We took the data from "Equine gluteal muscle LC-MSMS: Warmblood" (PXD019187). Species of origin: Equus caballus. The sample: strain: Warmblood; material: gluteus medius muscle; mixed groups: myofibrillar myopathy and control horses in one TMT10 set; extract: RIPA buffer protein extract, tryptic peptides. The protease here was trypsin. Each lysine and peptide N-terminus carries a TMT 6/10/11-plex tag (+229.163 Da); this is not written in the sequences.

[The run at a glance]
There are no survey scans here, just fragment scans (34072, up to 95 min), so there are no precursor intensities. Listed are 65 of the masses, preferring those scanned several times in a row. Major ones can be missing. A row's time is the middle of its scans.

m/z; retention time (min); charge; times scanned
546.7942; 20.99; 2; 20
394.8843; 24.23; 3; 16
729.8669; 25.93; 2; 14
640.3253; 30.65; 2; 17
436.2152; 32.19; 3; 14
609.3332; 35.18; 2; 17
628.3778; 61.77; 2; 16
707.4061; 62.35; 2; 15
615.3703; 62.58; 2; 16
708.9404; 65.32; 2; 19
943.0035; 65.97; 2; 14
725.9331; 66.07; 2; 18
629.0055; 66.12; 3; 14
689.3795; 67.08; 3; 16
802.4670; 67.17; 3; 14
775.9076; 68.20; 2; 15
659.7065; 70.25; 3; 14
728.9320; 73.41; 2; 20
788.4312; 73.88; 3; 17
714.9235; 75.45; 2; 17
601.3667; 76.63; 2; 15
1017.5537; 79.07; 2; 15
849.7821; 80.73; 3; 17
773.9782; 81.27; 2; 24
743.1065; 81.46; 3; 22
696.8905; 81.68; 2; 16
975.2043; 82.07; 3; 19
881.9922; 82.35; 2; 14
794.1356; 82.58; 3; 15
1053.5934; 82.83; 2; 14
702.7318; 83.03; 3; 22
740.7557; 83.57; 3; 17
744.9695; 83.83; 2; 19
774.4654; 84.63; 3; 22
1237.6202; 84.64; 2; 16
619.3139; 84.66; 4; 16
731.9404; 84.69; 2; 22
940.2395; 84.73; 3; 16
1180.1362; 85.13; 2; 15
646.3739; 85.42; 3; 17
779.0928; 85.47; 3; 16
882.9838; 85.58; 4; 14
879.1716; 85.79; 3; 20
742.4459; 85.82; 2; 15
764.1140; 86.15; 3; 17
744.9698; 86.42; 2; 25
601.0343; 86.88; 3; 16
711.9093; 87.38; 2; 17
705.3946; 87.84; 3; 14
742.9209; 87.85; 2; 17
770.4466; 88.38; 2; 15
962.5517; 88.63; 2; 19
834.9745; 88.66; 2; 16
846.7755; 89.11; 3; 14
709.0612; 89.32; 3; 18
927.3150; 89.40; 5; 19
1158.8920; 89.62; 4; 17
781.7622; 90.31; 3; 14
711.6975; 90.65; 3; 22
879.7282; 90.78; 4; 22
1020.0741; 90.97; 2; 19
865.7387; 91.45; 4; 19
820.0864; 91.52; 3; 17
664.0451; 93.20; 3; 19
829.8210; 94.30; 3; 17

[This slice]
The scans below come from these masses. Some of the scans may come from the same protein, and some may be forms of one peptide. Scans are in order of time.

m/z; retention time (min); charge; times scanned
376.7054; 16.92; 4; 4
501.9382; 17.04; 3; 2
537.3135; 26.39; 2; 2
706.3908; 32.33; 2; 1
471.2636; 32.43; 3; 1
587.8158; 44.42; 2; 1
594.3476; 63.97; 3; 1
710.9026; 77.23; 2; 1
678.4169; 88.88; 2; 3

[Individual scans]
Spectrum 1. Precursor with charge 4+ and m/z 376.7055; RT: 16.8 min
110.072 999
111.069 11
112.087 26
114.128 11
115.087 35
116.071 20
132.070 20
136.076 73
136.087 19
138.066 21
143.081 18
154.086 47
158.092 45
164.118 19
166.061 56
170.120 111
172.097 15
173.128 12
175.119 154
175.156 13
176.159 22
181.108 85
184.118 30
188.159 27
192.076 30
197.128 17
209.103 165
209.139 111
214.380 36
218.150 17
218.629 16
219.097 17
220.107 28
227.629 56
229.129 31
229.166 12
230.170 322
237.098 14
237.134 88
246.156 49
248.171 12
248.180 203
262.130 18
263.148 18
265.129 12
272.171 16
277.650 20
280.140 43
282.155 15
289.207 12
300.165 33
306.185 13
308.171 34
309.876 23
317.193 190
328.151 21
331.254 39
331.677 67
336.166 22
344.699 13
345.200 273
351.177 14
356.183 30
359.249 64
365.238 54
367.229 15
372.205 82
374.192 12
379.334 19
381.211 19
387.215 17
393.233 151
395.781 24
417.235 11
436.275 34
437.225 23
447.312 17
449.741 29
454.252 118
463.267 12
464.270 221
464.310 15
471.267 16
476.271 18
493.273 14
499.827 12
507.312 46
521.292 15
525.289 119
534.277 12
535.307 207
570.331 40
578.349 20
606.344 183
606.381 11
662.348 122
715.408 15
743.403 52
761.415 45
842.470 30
Plausible peptides: {"YAAAHVHAHAAR": 0.99}
From: Protein phosphatase 1F (PPM1F, F6XCC6)
Fragment matches: 110.07: imm H, 230.17: tag ion, 464.27: b2+, 535.31: b3+, 317.19: y3+, 606.34: b4+, 209.10: internal AH, 175.12: y1+, 393.23: b1+, 662.35: y6+, 525.29: y5+, 454.25: y4+, 209.14: internal HV-CO, 237.13: internal HV, 181.11: internal AH-CO, 372.21: b5++, 136.08: imm Y, 331.68: y6++, 227.63: y4++, 365.24: a1+, 743.40: b5+, 246.16: y2+, 507.31: a3+, 761.42: y7+, 158.09: y1-NH3+, 280.14: internal AAH, 115.09: internal AA-CO, 436.28: a2+, 308.17: internal AHV, 300.17: y8+++, 229.13: y2-NH3+, 842.47: b6+, 449.74: y8++, 112.09: imm R-NH3, 437.23: y4-NH3+, 578.35: a4+, 381.21: y7++, 263.15: y5++, 143.08: internal AA, 715.41: a5+, 351.18: internal AAAH, 374.19: internal HVH

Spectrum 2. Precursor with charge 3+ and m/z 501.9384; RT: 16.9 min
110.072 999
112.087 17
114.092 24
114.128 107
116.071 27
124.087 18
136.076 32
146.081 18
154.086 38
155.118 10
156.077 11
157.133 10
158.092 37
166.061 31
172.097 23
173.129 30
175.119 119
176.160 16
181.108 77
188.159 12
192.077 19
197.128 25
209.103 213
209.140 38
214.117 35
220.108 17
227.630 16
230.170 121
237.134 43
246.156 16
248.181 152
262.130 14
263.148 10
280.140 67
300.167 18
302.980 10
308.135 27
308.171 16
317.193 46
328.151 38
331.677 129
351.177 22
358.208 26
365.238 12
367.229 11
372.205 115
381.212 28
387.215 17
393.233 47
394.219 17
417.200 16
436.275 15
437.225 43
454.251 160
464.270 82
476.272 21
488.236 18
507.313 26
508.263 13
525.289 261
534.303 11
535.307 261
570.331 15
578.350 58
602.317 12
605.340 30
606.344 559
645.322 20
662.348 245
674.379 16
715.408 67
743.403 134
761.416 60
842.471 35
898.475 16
Same neutral mass as scan 1, at another charge and at about the same time. The peaks in common include scan 1's y4+, y4++, y5+, y5++, y6+, y6++, y7+ and y7++.
Plausible peptides: {"YAAAHVHAHAAR": 0.99}
From: Protein phosphatase 1F (PPM1F, F6XCC6)
Fragment matches: 110.07: imm H, 606.34: b4+, 535.31: b3+, 525.29: y5+, 662.35: y6+, 209.10: internal AH, 454.25: y4+, 743.40: b5+, 331.68: y6++, 230.17: tag ion, 175.12: y1+, 372.21: b5++, 464.27: b2+, 181.11: internal AH-CO, 280.14: internal AAH, 715.41: a5+, 761.42: y7+, 578.35: a4+, 393.23: b1+, 317.19: y3+, 237.13: internal HV, 437.23: y4-NH3+, 209.14: internal HV-CO, 158.09: y1-NH3+, 214.12: internal AAA, 842.47: b6+, 136.08: imm Y, 381.21: y7++, 507.31: a3+, 351.18: internal AAAH, 645.32: y6-NH3+, 300.17: y3-NH3+, 112.09: imm R-NH3, 308.17: internal AHV, 898.48: y8+, 246.16: y2+, 227.63: y4++, 417.20: internal HAHA, 436.28: a2+, 508.26: y5-NH3+, 365.24: a1+, 263.15: y5++

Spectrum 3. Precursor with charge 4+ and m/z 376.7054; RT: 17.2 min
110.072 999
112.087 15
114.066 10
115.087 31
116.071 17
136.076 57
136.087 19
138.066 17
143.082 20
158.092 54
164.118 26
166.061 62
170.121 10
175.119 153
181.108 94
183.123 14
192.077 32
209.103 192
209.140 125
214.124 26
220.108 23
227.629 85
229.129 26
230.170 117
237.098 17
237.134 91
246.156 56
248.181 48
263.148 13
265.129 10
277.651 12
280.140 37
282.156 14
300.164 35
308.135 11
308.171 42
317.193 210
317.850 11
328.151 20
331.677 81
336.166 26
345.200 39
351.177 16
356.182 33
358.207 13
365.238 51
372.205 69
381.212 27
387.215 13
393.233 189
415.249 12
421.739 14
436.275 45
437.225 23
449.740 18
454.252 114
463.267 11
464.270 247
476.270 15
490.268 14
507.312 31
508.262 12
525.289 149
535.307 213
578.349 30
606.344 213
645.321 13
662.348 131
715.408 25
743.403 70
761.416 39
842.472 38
Same precursor as scan 1 and at about the same time. Shared peaks include scan 1's y5+, y5++, y6+, y6++, y7+, y7++, y8++ and y8+++.
Plausible peptides: {"YAAAHVHAHAAR": 0.99}
From: Protein phosphatase 1F (PPM1F, F6XCC6)
Fragment matches: 110.07: imm H, 464.27: b2+, 535.31: b3+, 606.34: b4+, 317.19: y3+, 209.10: internal AH, 393.23: b1+, 175.12: y1+, 525.29: y5+, 662.35: y6+, 209.14: internal HV-CO, 230.17: tag ion, 454.25: y4+, 181.11: internal AH-CO, 237.13: internal HV, 227.63: y4++, 331.68: y6++, 743.40: b5+, 372.21: b5++, 136.08: imm Y, 246.16: y2+, 158.09: y1-NH3+, 365.24: a1+, 436.28: a2+, 308.17: internal AHV, 761.42: y7+, 842.47: b6+, 280.14: internal AAH, 300.16: y8+++, 507.31: a3+, 115.09: internal AA-CO, 578.35: a4+, 381.21: y7++, 229.13: y2-NH3+, 715.41: a5+, 437.23: y4-NH3+, 143.08: internal AA, 449.74: y8++, 351.18: internal AAAH, 112.09: imm R-NH3, 421.74: b6++, 490.27: b7++, 263.15: y5++, 645.32: y6-NH3+, 508.26: y5-NH3+

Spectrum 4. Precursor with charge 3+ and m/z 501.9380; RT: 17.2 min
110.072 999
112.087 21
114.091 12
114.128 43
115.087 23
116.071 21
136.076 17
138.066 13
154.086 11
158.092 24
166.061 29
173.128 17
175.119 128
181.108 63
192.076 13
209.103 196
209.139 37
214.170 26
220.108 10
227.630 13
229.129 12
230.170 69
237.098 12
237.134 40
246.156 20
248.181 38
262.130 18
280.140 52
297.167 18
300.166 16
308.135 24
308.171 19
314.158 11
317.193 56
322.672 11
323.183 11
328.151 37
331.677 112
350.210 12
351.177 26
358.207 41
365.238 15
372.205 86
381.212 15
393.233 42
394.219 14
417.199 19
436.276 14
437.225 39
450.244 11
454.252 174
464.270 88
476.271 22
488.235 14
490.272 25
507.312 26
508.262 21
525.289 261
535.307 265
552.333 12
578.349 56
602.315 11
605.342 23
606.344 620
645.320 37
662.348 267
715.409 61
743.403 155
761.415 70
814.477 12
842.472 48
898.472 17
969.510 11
The same neutral mass as scan 3, at another charge and at about the same time. Shared peaks include scan 3's y3+, y4+, y4++, y5+, y6+, y6++, y7+ and y7++.
Plausible peptides: {"YAAAHVHAHAAR": 0.99}
From: Protein phosphatase 1F (PPM1F, F6XCC6)
Fragment matches: 110.07: imm H, 606.34: b4+, 662.35: y6+, 535.31: b3+, 525.29: y5+, 209.10: internal AH, 454.25: y4+, 743.40: b5+, 175.12: y1+, 331.68: y6++, 464.27: b2+, 372.21: b5++, 761.42: y7+, 230.17: tag ion, 181.11: internal AH-CO, 715.41: a5+, 317.19: y3+, 578.35: a4+, 280.14: internal AAH, 842.47: b6+, 393.23: b1+, 237.13: internal HV, 437.23: y4-NH3+, 209.14: internal HV-CO, 645.32: y6-NH3+, 507.31: a3+, 351.18: internal AAAH, 490.27: b7++, 158.09: y1-NH3+, 508.26: y5-NH3+, 112.09: imm R-NH3, 246.16: y2+, 417.20: internal HAHA, 308.17: internal AHV, 136.08: imm Y, 898.47: y8+, 300.17: y3-NH3+, 365.24: a1+, 381.21: y7++, 436.28: a2+, 227.63: y4++, 229.13: y2-NH3+, 814.48: a6+, 969.51: y9+

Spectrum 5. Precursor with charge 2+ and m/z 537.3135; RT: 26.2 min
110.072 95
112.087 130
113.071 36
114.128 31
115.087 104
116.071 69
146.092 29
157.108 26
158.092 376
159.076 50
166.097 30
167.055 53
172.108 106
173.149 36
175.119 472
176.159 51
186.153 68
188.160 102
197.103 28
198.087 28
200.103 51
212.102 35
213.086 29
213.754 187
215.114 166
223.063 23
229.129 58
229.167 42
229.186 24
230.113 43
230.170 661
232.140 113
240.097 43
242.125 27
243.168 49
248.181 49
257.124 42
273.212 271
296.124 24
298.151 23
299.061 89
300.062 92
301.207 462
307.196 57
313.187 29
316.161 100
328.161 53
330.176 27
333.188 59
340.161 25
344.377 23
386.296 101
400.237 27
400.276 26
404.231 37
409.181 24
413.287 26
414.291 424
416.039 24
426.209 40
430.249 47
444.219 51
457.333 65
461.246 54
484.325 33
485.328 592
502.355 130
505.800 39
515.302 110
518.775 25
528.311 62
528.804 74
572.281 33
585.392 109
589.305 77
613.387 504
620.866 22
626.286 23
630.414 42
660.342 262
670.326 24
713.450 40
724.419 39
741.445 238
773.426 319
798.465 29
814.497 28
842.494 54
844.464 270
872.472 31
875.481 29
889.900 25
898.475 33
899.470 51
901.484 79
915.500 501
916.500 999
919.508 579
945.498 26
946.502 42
Plausible peptides: {"ALAQQTGR": 0.99}
From: sn-1-specific diacylglycerol lipase ABHD11 (ABHD11, A0A5F5Q1D6)
Fragment matches: 230.17: tag ion, 485.33: b3+, 613.39: b4+, 175.12: y1+, 301.21: b1+, 414.29: b2+, 158.09: y1-NH3+, 773.43: y7+, 273.21: a1+, 660.34: y6+, 741.45: b5+, 215.11: y2-NH3+, 112.09: imm R-NH3, 232.14: y2+, 585.39: a4+, 172.11: internal AQ-CO, 386.30: a2+, 316.16: y3-NH3+, 589.31: y5+, 528.80: precursor-NH3++, 457.33: a3+, 528.31: precursor-H2O++, 333.19: y3+, 229.13: internal QQ-CO, 842.49: b6+, 461.25: y4+, 328.16: internal AQQ, 200.10: internal AQ, 444.22: y4-NH3+, 159.08: internal TG, 230.11: internal QT, 257.12: internal QQ, 713.45: a5+, 724.42: b5-NH3+, 212.10: internal QT-H2O, 572.28: y5-NH3+, 313.19: internal LAQ, 814.50: a6+, 157.11: y1-H2O+

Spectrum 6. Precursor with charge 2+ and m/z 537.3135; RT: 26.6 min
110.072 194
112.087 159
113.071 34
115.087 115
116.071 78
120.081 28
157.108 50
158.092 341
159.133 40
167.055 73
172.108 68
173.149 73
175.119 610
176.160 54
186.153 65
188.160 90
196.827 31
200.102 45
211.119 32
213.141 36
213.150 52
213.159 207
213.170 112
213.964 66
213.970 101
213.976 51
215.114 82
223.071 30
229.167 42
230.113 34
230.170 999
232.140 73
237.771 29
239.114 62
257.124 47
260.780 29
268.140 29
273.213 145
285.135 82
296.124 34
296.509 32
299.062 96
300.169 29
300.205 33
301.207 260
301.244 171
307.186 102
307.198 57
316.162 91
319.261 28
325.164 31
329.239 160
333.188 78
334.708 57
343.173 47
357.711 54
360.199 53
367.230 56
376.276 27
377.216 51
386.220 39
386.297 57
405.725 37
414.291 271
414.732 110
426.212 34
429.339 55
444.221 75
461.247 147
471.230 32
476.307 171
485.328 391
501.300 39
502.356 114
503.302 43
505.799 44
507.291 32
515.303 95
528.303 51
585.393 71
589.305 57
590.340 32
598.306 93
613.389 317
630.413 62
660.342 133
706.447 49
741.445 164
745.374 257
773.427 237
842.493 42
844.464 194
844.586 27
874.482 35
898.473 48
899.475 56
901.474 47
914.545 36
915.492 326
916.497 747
The same precursor as scan 5 and at about the same time. The peaks in common include scan 5's b6+, y1+, y2+, y3+, y4+, y5+, y6+ and y7+.
Plausible peptides: {"ALAQQTGR": 0.99}
From: sn-1-specific diacylglycerol lipase ABHD11 (ABHD11, A0A5F5Q1D6)
Fragment matches: 230.17: tag ion, 175.12: y1+, 485.33: b3+, 158.09: y1-NH3+, 613.39: b4+, 414.29: b2+, 301.21: b1+, 773.43: y7+, 741.45: b5+, 112.09: imm R-NH3, 461.25: y4+, 273.21: a1+, 660.34: y6+, 316.16: y3-NH3+, 215.11: y2-NH3+, 333.19: y3+, 444.22: y4-NH3+, 232.14: y2+, 585.39: a4+, 386.30: a2+, 589.31: y5+, 157.11: y1-H2O+, 842.49: b6+

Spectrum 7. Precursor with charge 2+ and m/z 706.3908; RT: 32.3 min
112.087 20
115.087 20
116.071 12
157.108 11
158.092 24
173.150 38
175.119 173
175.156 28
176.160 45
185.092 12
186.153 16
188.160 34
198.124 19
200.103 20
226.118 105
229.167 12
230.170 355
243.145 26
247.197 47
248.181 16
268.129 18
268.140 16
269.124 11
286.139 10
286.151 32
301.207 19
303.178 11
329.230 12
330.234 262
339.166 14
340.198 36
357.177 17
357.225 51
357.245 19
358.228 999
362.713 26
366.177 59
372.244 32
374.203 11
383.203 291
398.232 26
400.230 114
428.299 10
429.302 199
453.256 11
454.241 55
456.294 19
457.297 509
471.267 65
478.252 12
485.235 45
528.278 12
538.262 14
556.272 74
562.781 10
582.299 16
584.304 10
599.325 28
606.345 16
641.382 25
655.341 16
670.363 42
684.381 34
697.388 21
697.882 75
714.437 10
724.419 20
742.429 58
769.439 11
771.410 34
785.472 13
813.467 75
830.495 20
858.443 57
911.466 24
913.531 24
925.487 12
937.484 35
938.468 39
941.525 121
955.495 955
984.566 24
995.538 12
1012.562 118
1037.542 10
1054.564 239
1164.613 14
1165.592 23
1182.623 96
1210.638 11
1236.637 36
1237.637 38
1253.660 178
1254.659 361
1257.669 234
Plausible peptides: {"QVPSTAQAPQR": 0.99}
From: Protein phosphatase 1F (PPM1F, F6XCC6)
Fragment matches: 358.23: b1+, 955.50: y9+, 457.30: b2+, 230.17: tag ion, 383.20: y3-NH3+, 330.23: a1+, 1054.56: y10+, 429.30: a2+, 175.12: y1+, 941.53: b7+, 1012.56: b8+, 400.23: y3+, 226.12: internal PQ, 813.47: b6+, 697.88: precursor-NH3++, 556.27: internal PSTAQA, 471.27: y4+, 742.43: b5+, 858.44: y8+, 454.24: y4-NH3+, 485.24: internal PSTAQ, 670.36: y6+, 938.47: y9-NH3+, 937.48: y9-H2O+, 771.41: y7+, 286.15: y2-NH3+, 599.33: y5+, 641.38: b4+, 158.09: y1-NH3+, 984.57: a8+, 913.53: a7+, 697.39: precursor-H2O++, 724.42: b5-H2O+, 112.09: imm R-NH3, 200.10: internal AQ, 198.12: internal PQ-CO, 268.13: internal PST-H2O, 357.18: internal PSTA, 582.30: y5-NH3+, 785.47: a6+, 995.54: b8-NH3+, 185.09: internal PS, 478.25: y9++, 157.11: y1-H2O+, 303.18: y2+, 453.26: y4-H2O+, 286.14: internal PST, 1037.54: y10-NH3+, 714.44: a5+

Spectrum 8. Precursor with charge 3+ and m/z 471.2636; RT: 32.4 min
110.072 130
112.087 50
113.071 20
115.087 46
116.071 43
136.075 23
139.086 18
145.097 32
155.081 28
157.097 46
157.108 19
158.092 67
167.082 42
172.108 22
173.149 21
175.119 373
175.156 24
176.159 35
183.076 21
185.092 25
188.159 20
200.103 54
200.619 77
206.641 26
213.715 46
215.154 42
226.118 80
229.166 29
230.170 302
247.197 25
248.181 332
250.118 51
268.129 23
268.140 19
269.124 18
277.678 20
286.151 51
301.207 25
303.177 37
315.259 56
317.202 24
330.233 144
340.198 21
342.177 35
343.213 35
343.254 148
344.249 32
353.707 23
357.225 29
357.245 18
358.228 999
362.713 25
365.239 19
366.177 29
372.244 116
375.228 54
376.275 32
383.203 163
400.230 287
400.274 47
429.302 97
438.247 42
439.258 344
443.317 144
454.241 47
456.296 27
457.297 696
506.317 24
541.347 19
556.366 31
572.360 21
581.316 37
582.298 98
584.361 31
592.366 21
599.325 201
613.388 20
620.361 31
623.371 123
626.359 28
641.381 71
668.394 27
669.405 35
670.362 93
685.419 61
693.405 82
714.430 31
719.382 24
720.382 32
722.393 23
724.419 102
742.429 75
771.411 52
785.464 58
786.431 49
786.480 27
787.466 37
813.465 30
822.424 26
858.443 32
Same neutral mass as scan 7, in a different charge state and at about the same time. Recurring here: scan 7's b6+, y1+, y2+, y3+, y5+, y6+, y7+ and y8+.
Plausible peptides: {"QVPSTAQAPQR": 0.99}
From: Protein phosphatase 1F (PPM1F, F6XCC6)
Fragment matches: 358.23: b1+, 457.30: b2+, 175.12: y1+, 230.17: tag ion, 400.23: y3+, 599.33: y5+, 383.20: y3-NH3+, 330.23: a1+, 623.37: b4-H2O+, 724.42: b5-H2O+, 582.30: y5-NH3+, 429.30: a2+, 670.36: y6+, 226.12: internal PQ, 200.62: y3++, 742.43: b5+, 641.38: b4+, 158.09: y1-NH3+, 200.10: internal AQ, 771.41: y7+, 286.15: y2-NH3+, 112.09: imm R-NH3, 454.24: y4-NH3+, 157.10: internal PS-CO, 167.08: internal PS-H2O, 303.18: y2+, 858.44: y8+, 714.43: a5+, 813.47: b6+, 185.09: internal PS, 172.11: internal AQ-CO, 613.39: a4+, 157.11: y1-H2O+

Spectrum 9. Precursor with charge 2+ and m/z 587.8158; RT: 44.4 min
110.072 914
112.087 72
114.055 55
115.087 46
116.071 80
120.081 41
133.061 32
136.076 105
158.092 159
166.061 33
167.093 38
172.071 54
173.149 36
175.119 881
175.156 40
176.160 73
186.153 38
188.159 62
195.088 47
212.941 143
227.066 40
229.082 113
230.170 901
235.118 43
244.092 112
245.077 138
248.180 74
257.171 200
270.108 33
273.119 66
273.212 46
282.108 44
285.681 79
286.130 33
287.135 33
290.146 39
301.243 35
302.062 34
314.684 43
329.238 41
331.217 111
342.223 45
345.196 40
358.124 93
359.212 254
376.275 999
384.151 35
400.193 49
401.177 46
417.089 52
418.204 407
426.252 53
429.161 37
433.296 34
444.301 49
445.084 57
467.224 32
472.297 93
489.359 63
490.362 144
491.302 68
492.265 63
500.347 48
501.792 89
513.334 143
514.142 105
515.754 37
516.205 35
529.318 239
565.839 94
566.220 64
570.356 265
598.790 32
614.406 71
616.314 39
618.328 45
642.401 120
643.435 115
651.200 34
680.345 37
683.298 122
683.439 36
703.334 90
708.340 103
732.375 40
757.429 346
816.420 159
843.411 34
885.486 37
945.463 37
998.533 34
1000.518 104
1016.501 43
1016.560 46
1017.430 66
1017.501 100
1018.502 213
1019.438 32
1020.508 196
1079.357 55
Plausible peptides: {"ELGLDQDR": 0.99}
From: D-dopachrome decarboxylase (DDT, A0A9L0T8N9)
Fragment matches: 230.17: tag ion, 175.12: y1+, 418.20: y3+, 757.43: b5+, 359.21: b1+, 529.32: b3+, 816.42: y7+, 158.09: y1-NH3+, 642.40: b4+, 331.22: a1+, 1000.52: b7+, 472.30: b2+, 703.33: y6+, 112.09: imm R-NH3, 614.41: a4+, 273.12: y2-NH3+, 400.19: y3-H2O+, 444.30: a2+, 401.18: y3-NH3+, 290.15: y2+, 885.49: b6+, 516.21: y4-NH3+

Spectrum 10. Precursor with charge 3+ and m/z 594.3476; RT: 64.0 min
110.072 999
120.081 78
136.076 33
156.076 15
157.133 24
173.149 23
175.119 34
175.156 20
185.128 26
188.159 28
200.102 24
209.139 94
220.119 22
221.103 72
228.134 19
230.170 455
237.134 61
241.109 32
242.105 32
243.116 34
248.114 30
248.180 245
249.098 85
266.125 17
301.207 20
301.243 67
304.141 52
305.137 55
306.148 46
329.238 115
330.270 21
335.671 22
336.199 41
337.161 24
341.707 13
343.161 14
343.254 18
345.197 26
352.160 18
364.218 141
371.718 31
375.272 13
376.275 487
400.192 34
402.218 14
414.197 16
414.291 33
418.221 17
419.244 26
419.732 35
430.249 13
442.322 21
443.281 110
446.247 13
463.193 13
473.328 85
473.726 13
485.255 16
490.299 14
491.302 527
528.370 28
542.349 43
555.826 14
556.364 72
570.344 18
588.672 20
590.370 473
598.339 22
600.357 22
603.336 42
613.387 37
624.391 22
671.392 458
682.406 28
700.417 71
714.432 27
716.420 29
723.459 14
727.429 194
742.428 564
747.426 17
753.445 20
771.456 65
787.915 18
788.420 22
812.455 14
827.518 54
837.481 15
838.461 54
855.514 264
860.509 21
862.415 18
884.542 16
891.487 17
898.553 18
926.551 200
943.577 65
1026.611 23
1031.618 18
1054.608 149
Plausible peptides: {"VNLDALAQHVDK": 0.99}
From: sn-1-specific diacylglycerol lipase ABHD11 (ABHD11, A0A5F5Q1D6)
Fragment matches: 110.07: imm H, 742.43: b5+, 491.30: y2+, 376.28: y1+, 590.37: y3+, 671.39: b4+, 230.17: tag ion, 855.51: b6+, 926.55: b7+, 727.43: y4+, 1054.61: b8+, 364.22: y4++, 329.24: b1+, 443.28: b2+, 209.14: internal HV-CO, 556.36: b3+, 301.24: a1+, 237.13: internal HV, 838.46: y5-NH3+, 827.52: a6+, 419.73: y5-NH3++, 528.37: a3+, 714.43: a5+, 185.13: internal AL, 419.24: y5-H2O++, 157.13: internal AL-CO, 337.16: internal AQH, 200.10: internal AQ, 1026.61: a8+, 588.67: precursor-NH3+++, 228.13: internal NL, 898.55: a7+, 352.16: internal HVD, 266.13: internal QH, 414.20: internal NLDA, 837.48: y5-H2O+, 555.83: y8++, 343.16: internal NLD

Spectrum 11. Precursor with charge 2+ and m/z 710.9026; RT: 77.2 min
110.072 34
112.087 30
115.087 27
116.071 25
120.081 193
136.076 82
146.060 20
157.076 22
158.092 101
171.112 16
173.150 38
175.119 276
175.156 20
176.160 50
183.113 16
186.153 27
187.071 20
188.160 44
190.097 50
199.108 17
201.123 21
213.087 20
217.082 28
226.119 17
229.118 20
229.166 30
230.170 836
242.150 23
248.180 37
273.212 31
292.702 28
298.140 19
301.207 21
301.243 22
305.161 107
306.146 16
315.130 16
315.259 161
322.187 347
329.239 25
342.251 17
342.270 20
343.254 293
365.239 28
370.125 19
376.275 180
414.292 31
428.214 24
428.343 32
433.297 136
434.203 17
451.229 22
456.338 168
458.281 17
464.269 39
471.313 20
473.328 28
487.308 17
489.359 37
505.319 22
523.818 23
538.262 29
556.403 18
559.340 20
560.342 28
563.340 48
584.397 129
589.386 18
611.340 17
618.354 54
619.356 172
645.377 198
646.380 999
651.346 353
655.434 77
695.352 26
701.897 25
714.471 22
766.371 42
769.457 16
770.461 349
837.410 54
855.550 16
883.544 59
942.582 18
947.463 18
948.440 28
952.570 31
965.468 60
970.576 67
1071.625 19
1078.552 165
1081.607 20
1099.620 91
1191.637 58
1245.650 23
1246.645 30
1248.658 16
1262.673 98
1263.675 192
Plausible peptides: {"LLQADLSEFR": 0.99}
From: Protein phosphatase 1F (PPM1F, F6XCC6)
Fragment matches: 230.17: tag ion, 651.35: y5+, 770.46: b5+, 322.19: y2+, 343.25: b1+, 175.12: y1+, 120.08: imm F, 456.34: b2+, 1078.55: y9+, 315.26: a1+, 584.40: b3+, 305.16: y2-NH3+, 158.09: y1-NH3+, 1099.62: b8+, 655.43: b4+, 970.58: b7+, 965.47: y8+, 883.54: b6+, 837.41: y7+, 766.37: y6+, 428.34: a2+, 952.57: b7-H2O+, 112.09: imm R-NH3, 538.26: y4+, 217.08: internal SE, 948.44: y8-NH3+, 701.90: precursor-H2O++, 428.21: internal LQAD, 242.15: internal LQ, 451.23: y3+, 201.12: internal LS, 1081.61: b8-H2O+, 229.12: internal DL, 187.07: internal AD, 1071.63: a8+, 947.46: y8-H2O+, 942.58: a7+, 556.40: a3+, 434.20: y3-NH3+, 855.55: a6+, 183.11: internal LS-H2O, 315.13: internal QAD

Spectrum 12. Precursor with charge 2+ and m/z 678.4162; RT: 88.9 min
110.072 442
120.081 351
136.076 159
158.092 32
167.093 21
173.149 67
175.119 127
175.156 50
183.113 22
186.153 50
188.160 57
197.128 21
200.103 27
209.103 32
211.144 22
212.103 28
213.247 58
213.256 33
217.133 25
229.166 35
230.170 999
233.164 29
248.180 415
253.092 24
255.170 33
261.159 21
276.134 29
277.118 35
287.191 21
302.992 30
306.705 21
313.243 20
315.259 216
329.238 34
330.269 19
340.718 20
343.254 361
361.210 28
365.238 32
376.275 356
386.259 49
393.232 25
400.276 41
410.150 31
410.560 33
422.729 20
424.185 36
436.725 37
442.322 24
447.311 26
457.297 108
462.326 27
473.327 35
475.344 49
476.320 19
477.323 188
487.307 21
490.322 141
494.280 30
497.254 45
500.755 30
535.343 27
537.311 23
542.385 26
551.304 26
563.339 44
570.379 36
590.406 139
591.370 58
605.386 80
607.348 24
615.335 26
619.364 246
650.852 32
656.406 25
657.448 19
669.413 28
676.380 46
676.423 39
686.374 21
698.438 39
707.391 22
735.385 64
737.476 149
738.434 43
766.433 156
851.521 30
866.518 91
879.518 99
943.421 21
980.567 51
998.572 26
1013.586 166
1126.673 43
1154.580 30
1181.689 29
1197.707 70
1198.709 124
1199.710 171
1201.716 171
Plausible peptides: {"LFEFLTK": 0.99}
From: D-dopachrome decarboxylase (DDT, A0A9L0T8N9)
Fragment matches: 230.17: tag ion, 343.25: b1+, 376.28: y1+, 120.08: imm F, 619.36: b3+, 315.26: a1+, 477.32: y2+, 1013.59: y6+, 766.43: b4+, 737.48: y4+, 490.32: b2+, 590.41: y3+, 879.52: b5+, 866.52: y5+, 591.37: a3+, 980.57: b6+, 738.43: a4+, 424.19: internal FEF, 851.52: a5+, 669.41: precursor-H2O++, 462.33: a2+

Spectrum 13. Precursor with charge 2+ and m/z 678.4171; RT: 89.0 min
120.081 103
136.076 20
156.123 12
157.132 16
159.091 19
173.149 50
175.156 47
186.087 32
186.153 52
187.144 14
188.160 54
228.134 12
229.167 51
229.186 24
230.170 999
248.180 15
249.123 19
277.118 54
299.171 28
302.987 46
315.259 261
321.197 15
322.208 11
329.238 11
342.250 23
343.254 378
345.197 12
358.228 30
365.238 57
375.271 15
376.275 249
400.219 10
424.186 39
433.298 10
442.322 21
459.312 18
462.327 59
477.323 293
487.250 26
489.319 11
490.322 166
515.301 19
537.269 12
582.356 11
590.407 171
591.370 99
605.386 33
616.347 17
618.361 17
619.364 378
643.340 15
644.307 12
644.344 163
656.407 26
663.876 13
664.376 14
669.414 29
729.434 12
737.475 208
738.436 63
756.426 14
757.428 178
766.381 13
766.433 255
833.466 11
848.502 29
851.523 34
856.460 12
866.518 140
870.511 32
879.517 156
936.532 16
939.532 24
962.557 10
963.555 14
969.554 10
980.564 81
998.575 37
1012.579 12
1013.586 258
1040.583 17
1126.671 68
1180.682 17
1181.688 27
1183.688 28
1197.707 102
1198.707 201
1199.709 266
Same precursor as scan 12 and at about the same time. Recurring here: scan 12's b5+, b6+, y1+, y2+, y3+, y4+, y5+ and y6+.
Plausible peptides: {"LFEFLTK": 0.99}
From: D-dopachrome decarboxylase (DDT, A0A9L0T8N9)
Fragment matches: 230.17: tag ion, 343.25: b1+, 619.36: b3+, 477.32: y2+, 315.26: a1+, 1013.59: y6+, 766.43: b4+, 376.28: y1+, 737.48: y4+, 590.41: y3+, 490.32: b2+, 879.52: b5+, 866.52: y5+, 120.08: imm F, 591.37: a3+, 980.56: b6+, 738.44: a4+, 462.33: a2+, 277.12: internal FE, 424.19: internal FEF, 851.52: a5+, 669.41: precursor-H2O++, 848.50: y5-H2O+, 249.12: internal FE-CO, 459.31: y2-H2O+, 537.27: internal FEFL, 962.56: b6-H2O+

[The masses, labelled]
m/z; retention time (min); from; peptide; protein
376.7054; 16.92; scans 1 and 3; YAAAHVHAHAAR; PPM1F
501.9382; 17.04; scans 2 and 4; YAAAHVHAHAAR; PPM1F
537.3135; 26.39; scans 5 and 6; ALAQQTGR; ABHD11
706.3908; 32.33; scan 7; QVPSTAQAPQR; PPM1F
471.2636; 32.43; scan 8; QVPSTAQAPQR; PPM1F
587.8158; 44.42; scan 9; ELGLDQDR; DDT
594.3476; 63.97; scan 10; VNLDALAQHVDK; ABHD11
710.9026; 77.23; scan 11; LLQADLSEFR; PPM1F
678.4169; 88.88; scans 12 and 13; LFEFLTK; DDT

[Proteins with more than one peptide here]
- Scans 1, 2, 3, 4, 7, 8 and 11: 3 peptides of Protein phosphatase 1F (PPM1F, F6XCC6). These scans cover residues 93-102, 146-156 and 211-222 of its 448 residues.
- Scans 5, 6 and 10: 2 peptides of sn-1-specific diacylglycerol lipase ABHD11 (ABHD11, A0A5F5Q1D6). These scans cover residues 77-84 and 223-234 of its 344 residues.
- Scans 9, 12 and 13: 2 peptides of D-dopachrome decarboxylase (DDT, A0A9L0T8N9). These scans cover residues 81-95 of its 135 residues.